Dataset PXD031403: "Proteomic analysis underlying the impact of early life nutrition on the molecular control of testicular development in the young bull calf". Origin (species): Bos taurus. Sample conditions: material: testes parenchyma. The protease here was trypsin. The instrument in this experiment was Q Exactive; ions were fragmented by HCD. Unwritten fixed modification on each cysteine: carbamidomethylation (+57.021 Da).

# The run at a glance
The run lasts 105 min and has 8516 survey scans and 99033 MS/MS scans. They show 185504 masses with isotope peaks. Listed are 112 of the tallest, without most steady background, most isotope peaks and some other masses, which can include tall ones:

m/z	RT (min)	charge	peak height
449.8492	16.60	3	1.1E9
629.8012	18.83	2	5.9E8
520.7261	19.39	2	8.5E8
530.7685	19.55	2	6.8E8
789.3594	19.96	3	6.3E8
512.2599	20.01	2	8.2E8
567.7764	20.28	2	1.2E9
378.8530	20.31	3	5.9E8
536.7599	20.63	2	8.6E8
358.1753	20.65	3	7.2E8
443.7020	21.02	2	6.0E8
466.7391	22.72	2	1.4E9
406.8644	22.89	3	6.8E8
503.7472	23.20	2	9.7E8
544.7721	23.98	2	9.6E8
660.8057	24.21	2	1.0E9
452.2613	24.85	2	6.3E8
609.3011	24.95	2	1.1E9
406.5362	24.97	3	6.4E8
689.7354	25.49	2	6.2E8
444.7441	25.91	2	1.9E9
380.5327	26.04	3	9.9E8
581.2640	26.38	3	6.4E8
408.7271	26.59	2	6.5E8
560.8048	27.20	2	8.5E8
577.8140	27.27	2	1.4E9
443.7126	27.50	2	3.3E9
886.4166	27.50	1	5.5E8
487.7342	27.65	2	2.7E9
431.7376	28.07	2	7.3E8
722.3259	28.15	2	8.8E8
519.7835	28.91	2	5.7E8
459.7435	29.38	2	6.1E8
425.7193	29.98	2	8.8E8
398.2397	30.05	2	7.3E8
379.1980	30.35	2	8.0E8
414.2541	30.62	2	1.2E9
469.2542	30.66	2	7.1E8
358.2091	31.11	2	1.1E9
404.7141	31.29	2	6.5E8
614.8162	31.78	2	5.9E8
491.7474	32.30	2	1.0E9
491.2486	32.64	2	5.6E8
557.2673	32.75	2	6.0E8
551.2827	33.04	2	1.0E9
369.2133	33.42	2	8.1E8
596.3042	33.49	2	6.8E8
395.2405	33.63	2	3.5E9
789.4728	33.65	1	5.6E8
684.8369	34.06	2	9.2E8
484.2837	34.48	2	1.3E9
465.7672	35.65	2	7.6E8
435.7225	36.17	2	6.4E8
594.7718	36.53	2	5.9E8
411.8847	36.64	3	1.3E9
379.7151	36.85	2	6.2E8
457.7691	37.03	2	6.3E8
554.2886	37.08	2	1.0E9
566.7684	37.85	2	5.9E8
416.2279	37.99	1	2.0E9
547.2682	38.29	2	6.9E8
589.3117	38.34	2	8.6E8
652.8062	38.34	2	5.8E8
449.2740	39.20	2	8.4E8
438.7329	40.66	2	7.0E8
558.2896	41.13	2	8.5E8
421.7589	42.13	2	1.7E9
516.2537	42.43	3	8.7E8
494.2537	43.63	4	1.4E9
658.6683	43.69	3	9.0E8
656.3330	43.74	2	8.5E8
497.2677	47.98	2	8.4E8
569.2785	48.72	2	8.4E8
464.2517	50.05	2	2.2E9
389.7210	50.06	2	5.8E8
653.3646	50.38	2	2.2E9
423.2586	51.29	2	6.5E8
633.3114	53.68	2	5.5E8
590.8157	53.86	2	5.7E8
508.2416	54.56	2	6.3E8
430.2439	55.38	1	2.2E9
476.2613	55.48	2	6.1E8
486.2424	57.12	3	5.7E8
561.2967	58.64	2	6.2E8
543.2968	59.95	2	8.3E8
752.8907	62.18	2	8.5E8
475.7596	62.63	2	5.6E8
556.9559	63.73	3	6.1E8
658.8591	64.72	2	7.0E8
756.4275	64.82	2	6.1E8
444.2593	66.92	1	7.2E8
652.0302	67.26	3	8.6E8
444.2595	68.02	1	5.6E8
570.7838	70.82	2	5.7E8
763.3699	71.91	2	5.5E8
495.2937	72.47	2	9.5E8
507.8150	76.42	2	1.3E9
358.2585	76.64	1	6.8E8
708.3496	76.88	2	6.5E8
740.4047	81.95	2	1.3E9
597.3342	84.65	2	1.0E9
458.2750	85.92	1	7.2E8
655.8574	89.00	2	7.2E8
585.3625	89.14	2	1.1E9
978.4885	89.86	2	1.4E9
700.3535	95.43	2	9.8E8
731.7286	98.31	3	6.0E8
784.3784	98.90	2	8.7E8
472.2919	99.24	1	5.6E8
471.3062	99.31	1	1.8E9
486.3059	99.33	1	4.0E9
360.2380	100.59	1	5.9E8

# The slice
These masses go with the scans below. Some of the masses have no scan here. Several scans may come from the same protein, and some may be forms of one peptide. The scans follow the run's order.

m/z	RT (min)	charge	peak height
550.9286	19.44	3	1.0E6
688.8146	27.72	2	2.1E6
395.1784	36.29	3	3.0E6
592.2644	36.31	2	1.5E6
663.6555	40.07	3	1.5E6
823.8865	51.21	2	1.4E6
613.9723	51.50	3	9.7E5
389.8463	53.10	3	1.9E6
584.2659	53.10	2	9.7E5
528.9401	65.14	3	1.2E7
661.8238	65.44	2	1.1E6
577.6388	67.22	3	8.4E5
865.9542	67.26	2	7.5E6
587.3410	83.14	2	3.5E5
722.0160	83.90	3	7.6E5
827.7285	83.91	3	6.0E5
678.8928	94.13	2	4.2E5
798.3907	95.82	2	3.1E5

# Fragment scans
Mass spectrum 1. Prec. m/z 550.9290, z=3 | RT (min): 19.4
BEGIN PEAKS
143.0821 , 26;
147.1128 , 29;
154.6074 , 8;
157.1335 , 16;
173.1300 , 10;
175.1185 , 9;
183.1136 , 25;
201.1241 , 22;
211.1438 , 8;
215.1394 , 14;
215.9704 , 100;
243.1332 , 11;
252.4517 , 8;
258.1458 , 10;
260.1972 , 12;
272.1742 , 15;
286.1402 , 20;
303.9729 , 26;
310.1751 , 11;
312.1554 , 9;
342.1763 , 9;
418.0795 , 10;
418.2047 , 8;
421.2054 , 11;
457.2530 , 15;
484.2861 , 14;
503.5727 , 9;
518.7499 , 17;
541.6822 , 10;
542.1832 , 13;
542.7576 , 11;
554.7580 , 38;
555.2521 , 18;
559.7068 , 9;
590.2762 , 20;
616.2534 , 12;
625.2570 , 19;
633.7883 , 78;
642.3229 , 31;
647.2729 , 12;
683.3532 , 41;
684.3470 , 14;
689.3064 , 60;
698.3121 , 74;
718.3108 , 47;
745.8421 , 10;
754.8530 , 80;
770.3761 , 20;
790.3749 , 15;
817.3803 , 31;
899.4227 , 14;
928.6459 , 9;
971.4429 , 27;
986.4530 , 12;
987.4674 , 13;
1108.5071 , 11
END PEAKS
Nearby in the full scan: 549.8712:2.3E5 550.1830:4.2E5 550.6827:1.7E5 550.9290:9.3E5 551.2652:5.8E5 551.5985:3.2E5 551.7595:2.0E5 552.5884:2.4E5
Likeliest peptide: AAIESAHDDQESHIK
Confidence: firm
Protein: Zinc finger protein 532 (ZNF532, A0A3Q1LTH4)
What each peak is: y1 147.1128 | y2 260.1972 | y4 484.2861 | y8 971.4429 | y9 1108.5071 | y9(2+) 554.7580 | y10(2+) 590.2762 | y11(2+) 633.7883 | y12(2+) 698.3121 | y13(2+) 754.8530 | y13(3+) 503.5727 | y14(2+) 790.3749 | b2 143.0821 | y12-H2O(2+) 689.3064 | y13-H2O(2+) 745.8421 | IE-CO internal 215.1394 | IE internal 243.1332
Likely also present: ISESPEPGQR/2 at m/z 550.27, with y1 175.1185 | b2 201.1241 | y4 457.2530 | y6 683.3532 | y7 770.3761 | y8 899.4227 | y9 986.4530

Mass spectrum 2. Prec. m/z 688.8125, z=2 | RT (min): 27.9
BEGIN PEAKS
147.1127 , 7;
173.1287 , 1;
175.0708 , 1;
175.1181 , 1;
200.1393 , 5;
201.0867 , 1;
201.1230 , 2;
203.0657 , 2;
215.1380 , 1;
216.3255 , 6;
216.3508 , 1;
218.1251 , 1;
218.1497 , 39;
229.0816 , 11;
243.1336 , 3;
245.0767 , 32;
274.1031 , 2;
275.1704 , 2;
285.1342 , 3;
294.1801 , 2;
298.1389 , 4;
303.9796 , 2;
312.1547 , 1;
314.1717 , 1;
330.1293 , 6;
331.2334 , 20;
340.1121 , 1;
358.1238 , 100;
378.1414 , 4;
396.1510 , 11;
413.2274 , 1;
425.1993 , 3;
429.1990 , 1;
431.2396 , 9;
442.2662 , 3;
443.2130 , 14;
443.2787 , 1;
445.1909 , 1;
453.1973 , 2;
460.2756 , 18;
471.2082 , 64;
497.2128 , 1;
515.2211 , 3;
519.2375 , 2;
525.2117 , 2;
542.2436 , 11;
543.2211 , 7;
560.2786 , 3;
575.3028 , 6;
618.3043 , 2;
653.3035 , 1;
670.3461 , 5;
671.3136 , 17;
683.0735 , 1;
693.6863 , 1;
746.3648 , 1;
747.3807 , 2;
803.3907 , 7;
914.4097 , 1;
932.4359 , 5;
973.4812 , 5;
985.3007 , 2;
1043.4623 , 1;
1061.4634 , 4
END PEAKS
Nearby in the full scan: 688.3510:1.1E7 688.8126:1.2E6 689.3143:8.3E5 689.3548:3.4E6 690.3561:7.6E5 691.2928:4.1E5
Likeliest peptide: DSLEEGQVDEAGK
Confidence: good
Protein: Transmembrane and coiled-coil domain family 1 (TMCC1, A0A3Q1LZB1)
What each peak is: y1 147.1127 | y3 275.1704 | y5 519.2375 | y6 618.3043 | y7 746.3648 | y8 803.3907 | y9 932.4359 | y10 1061.4634 | b2 203.0657 | b4 445.1909 | y9-H2O 914.4097 | y10-H2O 1043.4623 | b3-H2O 298.1389 | a2 175.0708

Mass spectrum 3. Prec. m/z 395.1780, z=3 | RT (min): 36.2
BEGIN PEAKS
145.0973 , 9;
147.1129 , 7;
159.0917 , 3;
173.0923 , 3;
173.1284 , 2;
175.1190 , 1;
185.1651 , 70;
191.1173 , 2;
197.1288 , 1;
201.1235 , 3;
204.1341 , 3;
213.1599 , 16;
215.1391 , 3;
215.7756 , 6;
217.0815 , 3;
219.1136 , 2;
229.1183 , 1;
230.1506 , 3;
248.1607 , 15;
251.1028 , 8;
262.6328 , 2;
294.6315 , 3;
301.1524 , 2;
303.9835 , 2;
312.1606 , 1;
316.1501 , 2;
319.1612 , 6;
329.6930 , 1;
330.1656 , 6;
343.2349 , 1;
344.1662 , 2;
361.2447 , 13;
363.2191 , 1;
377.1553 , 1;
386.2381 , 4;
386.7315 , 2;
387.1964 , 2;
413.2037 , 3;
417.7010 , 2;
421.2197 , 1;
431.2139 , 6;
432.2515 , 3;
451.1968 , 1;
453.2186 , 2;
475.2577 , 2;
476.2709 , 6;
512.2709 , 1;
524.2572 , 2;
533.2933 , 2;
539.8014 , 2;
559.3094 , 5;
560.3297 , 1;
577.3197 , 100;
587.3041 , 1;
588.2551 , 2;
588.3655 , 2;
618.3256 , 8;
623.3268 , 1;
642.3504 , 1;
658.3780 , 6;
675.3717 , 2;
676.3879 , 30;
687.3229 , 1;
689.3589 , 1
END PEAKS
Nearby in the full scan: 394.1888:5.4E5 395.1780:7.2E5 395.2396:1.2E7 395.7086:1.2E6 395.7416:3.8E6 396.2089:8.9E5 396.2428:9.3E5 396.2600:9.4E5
Likeliest peptide: DYAFVHM[Oxidation]ER
Confidence: good
Protein: RNA-binding protein 4 (RBM4, Q3MHX3)
What each peak is: y1 175.1190 | y3 451.1968 | y4 588.2551 | y4(2+) 294.6315 | y5 687.3229 | y5(2+) 344.1662 | y6(2+) 417.7010 | y7(2+) 453.2186 | y3-CH4SO 387.1964 | y4-CH4SO 524.2572 | y4-CH4SO(2+) 262.6328 | y5-CH4SO 623.3268 | y7-CH4SO(2+) 421.2197 | a2 251.1028

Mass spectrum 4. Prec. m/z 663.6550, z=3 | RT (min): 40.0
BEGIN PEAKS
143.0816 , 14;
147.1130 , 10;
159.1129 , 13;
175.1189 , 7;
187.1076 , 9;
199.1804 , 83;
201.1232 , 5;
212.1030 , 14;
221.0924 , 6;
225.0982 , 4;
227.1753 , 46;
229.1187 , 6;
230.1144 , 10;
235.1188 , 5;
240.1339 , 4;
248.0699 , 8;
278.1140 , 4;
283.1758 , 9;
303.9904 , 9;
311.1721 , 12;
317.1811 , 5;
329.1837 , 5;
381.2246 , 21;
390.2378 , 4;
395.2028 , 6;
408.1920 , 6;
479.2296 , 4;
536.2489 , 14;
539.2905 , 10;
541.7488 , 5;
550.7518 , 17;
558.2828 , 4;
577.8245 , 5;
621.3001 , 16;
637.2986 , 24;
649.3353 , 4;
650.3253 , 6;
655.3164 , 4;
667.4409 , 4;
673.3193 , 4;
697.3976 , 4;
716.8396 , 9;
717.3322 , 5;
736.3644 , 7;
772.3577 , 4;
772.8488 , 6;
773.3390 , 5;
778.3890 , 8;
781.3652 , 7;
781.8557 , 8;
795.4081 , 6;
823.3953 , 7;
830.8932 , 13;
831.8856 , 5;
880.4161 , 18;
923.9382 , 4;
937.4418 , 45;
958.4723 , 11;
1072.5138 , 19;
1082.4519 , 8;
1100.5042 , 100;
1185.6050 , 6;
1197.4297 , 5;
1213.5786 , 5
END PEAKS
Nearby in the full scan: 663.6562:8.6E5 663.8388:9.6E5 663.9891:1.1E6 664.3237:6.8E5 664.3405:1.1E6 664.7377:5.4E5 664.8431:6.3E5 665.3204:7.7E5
Likeliest peptide: AASVVESCINYQQGTPHK
Confidence: firm
Protein: Latexin (LXN, Q0VCI7)
What each peak is: y1 147.1130 | y3 381.2246 | y5 539.2905 | y7 795.4081 | y8 958.4723 | y9 1072.5138 | y10 1185.6050 | y11(2+) 673.3193 | y12(2+) 716.8396 | y13(2+) 781.3652 | y14(2+) 830.8932 | y15(2+) 880.4161 | y16(2+) 923.9382 | b2 143.0816 | b3 230.1144 | b4 329.1837 | y6-H2O 649.3353 | y6-NH3 650.3253 | y7-NH3 778.3890 | y13-H2O(2+) 772.3577 | y13-NH3(2+) 772.8488 | b3-H2O 212.1030 | b4-H2O 311.1721
Likely also present: IIYGGSVTGATCK/2 at m/z 663.84, with b2 227.1753 | b3 390.2378 | y3 408.1920 | y4 479.2296 | y5 536.2489 | y6 637.2986 | y7 736.3644 | y8 823.3953 | y10 937.4418 | y11 1100.5042

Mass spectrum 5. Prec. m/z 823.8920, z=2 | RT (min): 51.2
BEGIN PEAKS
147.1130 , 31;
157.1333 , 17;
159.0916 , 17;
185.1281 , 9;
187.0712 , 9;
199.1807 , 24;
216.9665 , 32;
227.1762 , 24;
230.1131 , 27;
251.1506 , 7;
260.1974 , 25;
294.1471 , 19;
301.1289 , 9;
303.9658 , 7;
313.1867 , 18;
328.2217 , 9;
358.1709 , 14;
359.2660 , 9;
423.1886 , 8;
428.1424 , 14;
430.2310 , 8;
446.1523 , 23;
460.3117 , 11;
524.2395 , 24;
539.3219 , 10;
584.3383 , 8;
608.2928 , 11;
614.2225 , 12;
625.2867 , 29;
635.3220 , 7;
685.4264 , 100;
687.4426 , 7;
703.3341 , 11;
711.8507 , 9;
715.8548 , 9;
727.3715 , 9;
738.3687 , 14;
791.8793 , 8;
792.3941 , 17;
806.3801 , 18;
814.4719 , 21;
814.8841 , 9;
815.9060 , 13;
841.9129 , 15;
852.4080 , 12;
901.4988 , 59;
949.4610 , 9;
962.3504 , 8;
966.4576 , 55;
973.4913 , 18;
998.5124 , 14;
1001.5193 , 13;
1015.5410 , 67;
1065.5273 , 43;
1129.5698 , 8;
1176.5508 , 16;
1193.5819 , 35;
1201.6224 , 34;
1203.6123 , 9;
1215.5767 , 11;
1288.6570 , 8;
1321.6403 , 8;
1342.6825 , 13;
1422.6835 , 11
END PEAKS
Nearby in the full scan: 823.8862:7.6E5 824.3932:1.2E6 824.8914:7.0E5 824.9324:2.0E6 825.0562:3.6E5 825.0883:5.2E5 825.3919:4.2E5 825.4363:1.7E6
Likeliest peptide: ADDGSWNSEPQTVIK
Confidence: good
Protein: Rho guanine nucleotide exchange factor 10 (ARHGEF10, E1BH05)
What each peak is: y1 147.1130 | y2 260.1974 | y3 359.2660 | y4 460.3117 | y6 685.4264 | y7 814.4719 | y8 901.4988 | y9 1015.5410 | y10 1201.6224 | y11 1288.6570 | b2 187.0712 | b5 446.1523 | b9 962.3504 | y9-NH3 998.5124 | b5-H2O 428.1424 | b6-H2O 614.2225 | prec-H2O(2+) 814.8841 | PQTVI internal 539.3219 | Imm-W 159.0916

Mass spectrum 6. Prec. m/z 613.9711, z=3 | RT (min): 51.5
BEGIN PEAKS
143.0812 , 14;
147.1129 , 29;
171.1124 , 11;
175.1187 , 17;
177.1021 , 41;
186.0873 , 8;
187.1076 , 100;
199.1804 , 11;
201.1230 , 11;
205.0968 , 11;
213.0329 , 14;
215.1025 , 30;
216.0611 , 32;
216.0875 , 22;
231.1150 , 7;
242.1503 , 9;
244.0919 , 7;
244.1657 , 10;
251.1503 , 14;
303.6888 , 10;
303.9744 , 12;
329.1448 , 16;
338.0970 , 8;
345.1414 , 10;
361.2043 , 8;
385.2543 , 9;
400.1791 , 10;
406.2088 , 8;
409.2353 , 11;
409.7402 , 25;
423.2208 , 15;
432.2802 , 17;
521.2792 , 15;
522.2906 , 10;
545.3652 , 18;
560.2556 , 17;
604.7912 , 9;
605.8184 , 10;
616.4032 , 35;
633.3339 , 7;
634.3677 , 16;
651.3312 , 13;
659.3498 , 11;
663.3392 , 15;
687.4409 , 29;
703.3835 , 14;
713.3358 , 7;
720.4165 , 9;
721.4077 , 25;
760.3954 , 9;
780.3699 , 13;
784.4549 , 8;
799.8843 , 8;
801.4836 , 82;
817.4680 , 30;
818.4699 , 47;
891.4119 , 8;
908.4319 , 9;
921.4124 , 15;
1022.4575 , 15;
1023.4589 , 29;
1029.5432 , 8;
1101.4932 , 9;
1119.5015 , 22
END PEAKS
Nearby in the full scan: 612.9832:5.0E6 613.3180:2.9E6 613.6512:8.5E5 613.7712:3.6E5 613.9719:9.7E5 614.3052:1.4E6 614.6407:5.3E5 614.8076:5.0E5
Likeliest peptide: LHVGNISPTCTN[Deamidated]QELR
Confidence: tentative
Runners-up: LHVGNISPTCTNQ[Deamidated]ELR [speculative]
Localization is not certain.
Protein: a variant or close relative of RNA-binding protein 4 (RBM4, Q3MHX3), if the peptide is right
What each peak is under the best match: y1 175.1187 | y7 921.4124 | y8 1022.4575 | y9 1119.5015 | y9(2+) 560.2556 | b2 251.1503 | b5 521.2792 | b6 634.3677 | b7 721.4077 | b7(2+) 361.2043 | y9-H2O 1101.4932 | b7-H2O 703.3835

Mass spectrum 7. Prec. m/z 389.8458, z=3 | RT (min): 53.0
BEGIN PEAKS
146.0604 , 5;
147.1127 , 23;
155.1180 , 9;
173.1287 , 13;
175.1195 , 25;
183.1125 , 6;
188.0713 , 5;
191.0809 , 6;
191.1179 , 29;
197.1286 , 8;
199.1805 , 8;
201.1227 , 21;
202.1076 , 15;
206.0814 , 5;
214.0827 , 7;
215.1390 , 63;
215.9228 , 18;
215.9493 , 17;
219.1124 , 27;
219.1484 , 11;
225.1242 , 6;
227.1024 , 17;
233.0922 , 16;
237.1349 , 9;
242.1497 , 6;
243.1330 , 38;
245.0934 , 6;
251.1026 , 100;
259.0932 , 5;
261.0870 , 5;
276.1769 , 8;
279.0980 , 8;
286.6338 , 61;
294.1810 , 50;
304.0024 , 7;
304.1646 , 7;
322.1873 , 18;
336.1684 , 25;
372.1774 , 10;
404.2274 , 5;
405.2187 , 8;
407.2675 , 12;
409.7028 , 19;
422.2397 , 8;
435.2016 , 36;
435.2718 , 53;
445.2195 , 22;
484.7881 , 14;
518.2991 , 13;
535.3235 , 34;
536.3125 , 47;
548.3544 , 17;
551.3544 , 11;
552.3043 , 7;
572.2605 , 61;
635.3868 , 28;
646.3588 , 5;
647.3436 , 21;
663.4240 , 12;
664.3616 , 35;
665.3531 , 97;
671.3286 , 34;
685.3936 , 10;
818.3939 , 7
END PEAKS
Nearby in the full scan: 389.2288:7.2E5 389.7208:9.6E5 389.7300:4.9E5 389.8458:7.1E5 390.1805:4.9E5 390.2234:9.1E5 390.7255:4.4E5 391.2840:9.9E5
Compared with scan 3, this peptide measures about 16.00 Da lighter. Shared peaks include that scan's y1. Moved by the same mass, divided by the ion's charge: scan 3's y3 to 435.2016, y4 to 572.2605, y4(2+) to 286.6338, y5 to 671.3286, y5(2+) to 336.1684.
Likeliest peptide: DYAFVHMER
Confidence: firm
Protein: RNA-binding protein 4 (RBM4, Q3MHX3)
What each peak is: y1 175.1195 | y2 304.1646 | y3 435.2016 | y4 572.2605 | y4(2+) 286.6338 | y5 671.3286 | y5(2+) 336.1684 | y6 818.3939 | y6(2+) 409.7028 | y7(2+) 445.2195 | b2 279.0980 | b2-H2O 261.0870 | a2 251.1026

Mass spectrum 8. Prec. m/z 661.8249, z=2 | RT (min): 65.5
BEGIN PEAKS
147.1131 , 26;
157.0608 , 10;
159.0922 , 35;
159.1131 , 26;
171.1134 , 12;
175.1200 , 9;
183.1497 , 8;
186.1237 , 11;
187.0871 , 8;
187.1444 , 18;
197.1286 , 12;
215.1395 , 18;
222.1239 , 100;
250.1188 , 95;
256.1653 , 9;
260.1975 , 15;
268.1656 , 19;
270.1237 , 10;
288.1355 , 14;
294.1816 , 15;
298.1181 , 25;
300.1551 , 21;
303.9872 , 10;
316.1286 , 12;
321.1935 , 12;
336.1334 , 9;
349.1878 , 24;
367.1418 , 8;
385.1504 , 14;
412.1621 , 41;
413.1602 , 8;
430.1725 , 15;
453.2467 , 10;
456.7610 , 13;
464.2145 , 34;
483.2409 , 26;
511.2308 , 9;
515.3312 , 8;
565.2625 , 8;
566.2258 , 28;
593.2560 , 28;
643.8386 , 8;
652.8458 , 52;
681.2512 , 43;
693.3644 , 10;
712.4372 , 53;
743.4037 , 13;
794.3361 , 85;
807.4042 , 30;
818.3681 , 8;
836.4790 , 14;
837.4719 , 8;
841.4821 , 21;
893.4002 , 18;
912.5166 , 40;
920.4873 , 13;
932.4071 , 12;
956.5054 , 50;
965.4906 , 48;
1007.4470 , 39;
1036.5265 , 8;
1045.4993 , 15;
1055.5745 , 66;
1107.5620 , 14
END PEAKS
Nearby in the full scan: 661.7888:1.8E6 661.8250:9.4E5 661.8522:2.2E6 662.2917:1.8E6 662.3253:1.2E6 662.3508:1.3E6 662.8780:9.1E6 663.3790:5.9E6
Likeliest peptide: ESWINSLQM[Oxidation]AK
Confidence: good
Protein: Rho guanine nucleotide exchange factor 10 (ARHGEF10, E1BH05)
What each peak is: y1 147.1131 | y6 693.3644 | y7 807.4042 | y8 920.4873 | y7-CH4SO 743.4037 | b3-H2O 385.1504 | Imm-W 159.0922

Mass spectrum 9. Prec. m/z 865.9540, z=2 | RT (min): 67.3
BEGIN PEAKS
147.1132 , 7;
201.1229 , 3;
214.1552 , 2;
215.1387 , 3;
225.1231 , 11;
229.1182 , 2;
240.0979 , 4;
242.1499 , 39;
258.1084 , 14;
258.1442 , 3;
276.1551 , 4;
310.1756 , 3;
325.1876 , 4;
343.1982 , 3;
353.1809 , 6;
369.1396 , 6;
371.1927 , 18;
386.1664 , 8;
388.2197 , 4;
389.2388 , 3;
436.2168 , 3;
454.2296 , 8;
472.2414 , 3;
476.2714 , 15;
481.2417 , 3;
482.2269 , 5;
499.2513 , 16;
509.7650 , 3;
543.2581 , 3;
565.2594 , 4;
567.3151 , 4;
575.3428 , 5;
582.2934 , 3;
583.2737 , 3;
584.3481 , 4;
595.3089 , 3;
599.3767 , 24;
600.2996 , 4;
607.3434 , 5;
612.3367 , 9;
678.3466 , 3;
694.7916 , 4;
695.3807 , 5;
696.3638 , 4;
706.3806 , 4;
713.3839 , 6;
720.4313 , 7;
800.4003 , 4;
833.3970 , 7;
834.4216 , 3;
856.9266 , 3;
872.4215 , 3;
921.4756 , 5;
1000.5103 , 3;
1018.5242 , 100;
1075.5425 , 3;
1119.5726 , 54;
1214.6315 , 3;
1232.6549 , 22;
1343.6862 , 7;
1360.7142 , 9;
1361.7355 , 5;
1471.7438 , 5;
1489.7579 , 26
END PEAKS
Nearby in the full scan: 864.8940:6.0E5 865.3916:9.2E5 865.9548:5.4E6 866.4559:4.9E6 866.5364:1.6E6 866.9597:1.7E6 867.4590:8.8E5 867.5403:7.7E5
Likeliest peptide: IQEQLTPSQMVSLEK
Confidence: firm
Protein: Transcription factor A, mitochondrial (TFAM, Q0II87)
What each peak is: y1 147.1132 | y2 276.1551 | y3 389.2388 | y4 476.2714 | y5 575.3428 | y6 706.3806 | y8 921.4756 | y9 1018.5242 | y9(2+) 509.7650 | y10 1119.5726 | y11 1232.6549 | y12 1360.7142 | y13 1489.7579 | b2 242.1499 | b3 371.1927 | b4 499.2513 | b5 612.3367 | b6 713.3839 | y2-H2O 258.1442 | y9-H2O 1000.5103 | y12-NH3 1343.6862 | y13-H2O 1471.7438 | y14-H2O(2+) 800.4003 | b2-NH3 225.1231 | b3-H2O 353.1809 | b4-H2O 481.2417 | b4-NH3 482.2269 | b5-NH3 595.3089 | a2 214.1552 | a3 343.1982 | SL internal 201.1229 | LT internal 215.1387 | QE-H2O internal 240.0979 | QE internal 258.1084 | QEQ internal 386.1664 | EQLT internal 472.2414 | PSQMV internal 543.2581

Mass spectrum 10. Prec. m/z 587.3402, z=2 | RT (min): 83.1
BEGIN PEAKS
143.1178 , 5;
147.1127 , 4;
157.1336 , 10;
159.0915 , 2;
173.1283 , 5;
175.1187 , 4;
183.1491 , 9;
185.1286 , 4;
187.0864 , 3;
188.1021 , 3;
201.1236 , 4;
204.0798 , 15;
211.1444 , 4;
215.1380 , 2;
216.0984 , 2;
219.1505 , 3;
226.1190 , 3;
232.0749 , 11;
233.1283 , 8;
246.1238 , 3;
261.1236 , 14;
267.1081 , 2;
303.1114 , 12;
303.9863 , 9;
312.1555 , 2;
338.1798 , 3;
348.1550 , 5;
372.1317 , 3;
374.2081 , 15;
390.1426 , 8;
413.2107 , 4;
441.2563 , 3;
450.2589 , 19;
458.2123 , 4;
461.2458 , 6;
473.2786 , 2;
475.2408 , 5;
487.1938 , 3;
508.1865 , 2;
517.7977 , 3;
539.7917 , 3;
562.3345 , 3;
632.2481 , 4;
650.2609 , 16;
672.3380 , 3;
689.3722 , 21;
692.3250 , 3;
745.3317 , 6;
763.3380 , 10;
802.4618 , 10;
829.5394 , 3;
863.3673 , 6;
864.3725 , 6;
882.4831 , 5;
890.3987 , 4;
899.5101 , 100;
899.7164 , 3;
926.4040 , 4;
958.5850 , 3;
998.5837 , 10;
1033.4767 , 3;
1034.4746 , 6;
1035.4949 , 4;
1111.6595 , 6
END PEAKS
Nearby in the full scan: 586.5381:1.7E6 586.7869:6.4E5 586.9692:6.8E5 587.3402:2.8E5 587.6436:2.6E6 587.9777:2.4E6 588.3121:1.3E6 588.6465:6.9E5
Likeliest peptide: no confident match
Several fragments fit a peptide of similar m/z: CAASPYLVPLTLHYR/3 at m/z 587.64, with y1 175.1187 | b2 232.0749 | b3 303.1114 | y2 338.1798 | b4 390.1426 | y3 475.2408 | b5 487.1938 | b6 650.2609 | y5 689.3722 | y6 802.4618 | y7 899.5101 | y8 998.5837 | y9 1111.6595

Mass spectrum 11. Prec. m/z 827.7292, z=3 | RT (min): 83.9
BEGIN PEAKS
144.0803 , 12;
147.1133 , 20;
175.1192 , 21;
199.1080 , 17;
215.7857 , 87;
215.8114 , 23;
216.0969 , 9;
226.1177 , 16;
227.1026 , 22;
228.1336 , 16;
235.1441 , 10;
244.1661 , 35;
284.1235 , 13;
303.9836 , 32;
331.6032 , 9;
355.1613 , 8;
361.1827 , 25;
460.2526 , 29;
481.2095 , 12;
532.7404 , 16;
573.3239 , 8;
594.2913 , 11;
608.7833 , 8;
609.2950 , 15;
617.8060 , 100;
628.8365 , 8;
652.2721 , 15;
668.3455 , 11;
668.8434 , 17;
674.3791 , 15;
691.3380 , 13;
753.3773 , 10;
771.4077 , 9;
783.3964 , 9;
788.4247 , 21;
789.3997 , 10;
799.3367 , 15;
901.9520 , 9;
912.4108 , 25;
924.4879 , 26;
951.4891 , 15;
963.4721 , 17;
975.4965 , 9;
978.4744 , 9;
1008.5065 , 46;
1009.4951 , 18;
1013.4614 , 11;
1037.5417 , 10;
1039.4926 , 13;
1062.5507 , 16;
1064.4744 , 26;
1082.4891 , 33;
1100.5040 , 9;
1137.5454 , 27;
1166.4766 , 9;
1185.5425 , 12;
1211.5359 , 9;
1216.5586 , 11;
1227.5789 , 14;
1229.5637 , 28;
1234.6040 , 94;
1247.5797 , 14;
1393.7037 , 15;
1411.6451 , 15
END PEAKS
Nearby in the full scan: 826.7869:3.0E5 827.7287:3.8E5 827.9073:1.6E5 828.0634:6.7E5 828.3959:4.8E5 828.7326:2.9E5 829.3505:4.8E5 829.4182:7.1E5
Likeliest peptide: EANAHEFITSFPEGYNTIVGER
Confidence: firm
Protein: Mitochondrial potassium channel ATP-binding subunit (ABCB8, G3MYQ9)
What each peak is: y1 175.1192 | y3 361.1827 | y4 460.2526 | y6 674.3791 | y7 788.4247 | y8 951.4891 | y9 1008.5065 | y10 1137.5454 | y11 1234.6040 | y11(2+) 617.8060 | y12(2+) 691.3380 | b6 652.2721 | b7 799.3367 | b8 912.4108 | b9 1013.4614 | b10 1100.5040 | b11 1247.5797 | y7-NH3 771.4077 | y11-NH3(2+) 609.2950 | y18-H2O(2+) 1039.4926 | b10-H2O 1082.4891 | b11-H2O 1229.5637 | PE-CO internal 199.1080 | NT internal 216.0969 | PE internal 227.1026 | PEG internal 284.1235

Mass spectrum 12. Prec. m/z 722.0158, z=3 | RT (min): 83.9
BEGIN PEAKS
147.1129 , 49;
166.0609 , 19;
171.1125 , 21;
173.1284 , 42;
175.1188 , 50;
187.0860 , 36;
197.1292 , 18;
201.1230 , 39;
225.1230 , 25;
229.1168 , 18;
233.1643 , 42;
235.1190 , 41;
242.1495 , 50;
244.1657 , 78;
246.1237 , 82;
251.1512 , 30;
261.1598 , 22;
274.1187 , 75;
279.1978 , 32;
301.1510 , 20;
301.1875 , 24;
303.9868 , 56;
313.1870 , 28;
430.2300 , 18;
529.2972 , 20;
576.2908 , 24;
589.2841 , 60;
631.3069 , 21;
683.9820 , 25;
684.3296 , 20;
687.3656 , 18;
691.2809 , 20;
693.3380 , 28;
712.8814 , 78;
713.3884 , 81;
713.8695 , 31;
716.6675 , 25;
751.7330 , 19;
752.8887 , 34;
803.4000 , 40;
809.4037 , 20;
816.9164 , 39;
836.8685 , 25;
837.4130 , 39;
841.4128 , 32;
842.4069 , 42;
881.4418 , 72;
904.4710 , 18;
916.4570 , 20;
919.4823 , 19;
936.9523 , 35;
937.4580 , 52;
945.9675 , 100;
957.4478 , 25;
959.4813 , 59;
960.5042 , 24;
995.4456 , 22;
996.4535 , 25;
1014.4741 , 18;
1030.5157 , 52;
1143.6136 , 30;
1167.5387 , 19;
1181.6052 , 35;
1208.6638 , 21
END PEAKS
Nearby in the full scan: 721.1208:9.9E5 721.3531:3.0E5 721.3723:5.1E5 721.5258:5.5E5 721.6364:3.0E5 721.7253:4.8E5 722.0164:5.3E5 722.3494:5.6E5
Likeliest peptide: SWEEQMMEVGREDLIRR
Confidence: good
Protein: Transcription factor A, mitochondrial (TFAM, Q0II87)
What each peak is: y1 175.1188 | y4(2+) 279.1978 | y11(2+) 687.3656 | y12(2+) 752.8887 | y13(2+) 816.9164 | y14(2+) 881.4418 | y15(2+) 945.9675 | b2 274.1187 | y15-H2O(2+) 936.9523 | y15-NH3(2+) 937.4580 | a2 246.1237

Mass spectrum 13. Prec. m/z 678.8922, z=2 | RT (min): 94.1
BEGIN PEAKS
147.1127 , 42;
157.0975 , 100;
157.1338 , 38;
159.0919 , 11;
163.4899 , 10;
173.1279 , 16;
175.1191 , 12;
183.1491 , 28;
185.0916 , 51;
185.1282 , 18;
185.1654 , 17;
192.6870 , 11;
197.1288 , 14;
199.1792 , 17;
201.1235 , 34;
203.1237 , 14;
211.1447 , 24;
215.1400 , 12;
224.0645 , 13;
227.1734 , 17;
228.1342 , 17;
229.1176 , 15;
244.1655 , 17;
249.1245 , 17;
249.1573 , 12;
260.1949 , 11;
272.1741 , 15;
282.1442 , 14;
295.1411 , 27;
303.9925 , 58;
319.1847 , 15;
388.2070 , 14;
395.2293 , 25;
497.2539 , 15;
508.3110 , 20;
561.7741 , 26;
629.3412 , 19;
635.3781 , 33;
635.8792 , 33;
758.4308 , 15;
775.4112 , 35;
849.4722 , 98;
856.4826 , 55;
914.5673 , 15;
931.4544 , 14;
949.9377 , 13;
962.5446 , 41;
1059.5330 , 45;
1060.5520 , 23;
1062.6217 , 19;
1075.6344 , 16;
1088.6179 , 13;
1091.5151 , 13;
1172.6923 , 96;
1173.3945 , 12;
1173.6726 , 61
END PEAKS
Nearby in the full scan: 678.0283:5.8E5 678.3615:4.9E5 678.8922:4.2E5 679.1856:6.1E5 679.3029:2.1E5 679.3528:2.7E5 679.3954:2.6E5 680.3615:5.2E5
Likeliest peptide: SPPILPTLDYLK
Confidence: firm
Protein: Mitochondrial poly(A) polymerase (MTPAP, F1MSM5)
What each peak is: y1 147.1127 | y2 260.1949 | y7 849.4722 | y8 962.5446 | y9 1075.6344 | y10 1172.6923 | y11(2+) 635.3781 | b2 185.0916 | b3 282.1442 | b4 395.2293 | b5 508.3110 | a2 157.0975 | y11(2+) M+1 635.8792

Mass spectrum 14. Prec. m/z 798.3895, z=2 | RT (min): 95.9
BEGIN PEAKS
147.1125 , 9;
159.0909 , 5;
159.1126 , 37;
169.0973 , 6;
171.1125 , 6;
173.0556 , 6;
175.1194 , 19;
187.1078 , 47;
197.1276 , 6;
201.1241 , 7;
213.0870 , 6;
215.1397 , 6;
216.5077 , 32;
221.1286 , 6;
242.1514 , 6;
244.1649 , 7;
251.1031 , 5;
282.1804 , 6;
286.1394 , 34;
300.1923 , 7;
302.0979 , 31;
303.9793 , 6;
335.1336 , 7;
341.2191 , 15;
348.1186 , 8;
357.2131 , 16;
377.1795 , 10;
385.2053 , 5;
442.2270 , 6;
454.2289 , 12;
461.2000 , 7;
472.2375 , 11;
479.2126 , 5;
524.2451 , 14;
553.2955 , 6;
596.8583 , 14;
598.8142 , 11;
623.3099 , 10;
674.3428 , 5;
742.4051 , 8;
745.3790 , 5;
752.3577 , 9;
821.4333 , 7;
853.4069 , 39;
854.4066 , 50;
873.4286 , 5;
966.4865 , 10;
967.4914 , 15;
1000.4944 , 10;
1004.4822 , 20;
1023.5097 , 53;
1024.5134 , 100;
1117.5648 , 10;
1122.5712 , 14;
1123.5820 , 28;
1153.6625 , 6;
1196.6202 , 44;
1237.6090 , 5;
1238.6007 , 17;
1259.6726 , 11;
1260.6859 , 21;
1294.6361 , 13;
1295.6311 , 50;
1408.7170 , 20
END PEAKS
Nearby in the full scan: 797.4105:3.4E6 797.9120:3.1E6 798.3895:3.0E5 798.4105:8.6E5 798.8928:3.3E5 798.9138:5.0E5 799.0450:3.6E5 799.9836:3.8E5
Likeliest peptide: DYSLIMQALQEER
Confidence: good
Protein: Transmembrane and coiled-coil domain family 1 (TMCC1, A0A3Q1LZB1)
What each peak is: y1 175.1194 | y5 674.3428 | y6 745.3790 | y7 873.4286 | y8 1004.4822 | y9 1117.5648 | b4 479.2126 | b3-H2O 348.1186 | b4-H2O 461.2000 | a2 251.1031
Likely also present: SVLGDVGITEVFSDR/2 at m/z 797.41, with b2 187.1078 | b3 300.1923 | b4 357.2131 | y3 377.1795 | b5 472.2375 | y4 524.2451 | y5 623.3099 | y6 752.3577 | y7 853.4069 | y8 966.4865 | y9 1023.5097 | y10 1122.5712 | y11 1237.6090

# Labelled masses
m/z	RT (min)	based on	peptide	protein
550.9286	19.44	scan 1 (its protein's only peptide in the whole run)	AAIESAHDDQESHIK	ZNF532 (rests on one peptide)
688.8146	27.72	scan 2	DSLEEGQVDEAGK	TMCC1
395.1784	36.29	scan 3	DYAFVHM[Oxidation]ER	RBM4
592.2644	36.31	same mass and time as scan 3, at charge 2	DYAFVHM[Oxidation]ER	RBM4
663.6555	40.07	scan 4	AASVVESCINYQQGTPHK	LXN
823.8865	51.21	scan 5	ADDGSWNSEPQTVIK	ARHGEF10
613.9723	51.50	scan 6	LHVGNISPTCTN[Deamidated]QELR (only a guess)	a variant or close relative of RBM4, if the peptide is right
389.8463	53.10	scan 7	DYAFVHMER	RBM4
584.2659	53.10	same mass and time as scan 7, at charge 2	DYAFVHMER	RBM4
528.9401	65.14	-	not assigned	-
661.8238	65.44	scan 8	ESWINSLQM[Oxidation]AK	ARHGEF10
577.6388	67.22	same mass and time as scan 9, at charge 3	IQEQLTPSQMVSLEK	TFAM
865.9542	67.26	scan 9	IQEQLTPSQMVSLEK	TFAM
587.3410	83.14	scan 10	not assigned	-
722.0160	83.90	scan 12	SWEEQMMEVGREDLIRR	TFAM
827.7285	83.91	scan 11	EANAHEFITSFPEGYNTIVGER	ABCB8
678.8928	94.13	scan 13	SPPILPTLDYLK	MTPAP
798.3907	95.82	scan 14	DYSLIMQALQEER	TMCC1

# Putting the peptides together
- Scans 2 and 14: 2 peptides of Transmembrane and coiled-coil domain family 1 (TMCC1, A0A3Q1LZB1). These scans cover residues 390-402 and 489-501 of its 652 residues.
- Scans 5 and 8: 2 peptides of Rho guanine nucleotide exchange factor 10 (ARHGEF10, E1BH05). These scans cover residues 846-856 and 1048-1062 of its 1366 residues.
- Scans 9 and 12: 2 peptides of Transcription factor A, mitochondrial (TFAM, Q0II87). These scans cover residues 117-131 and 217-233 of its 246 residues.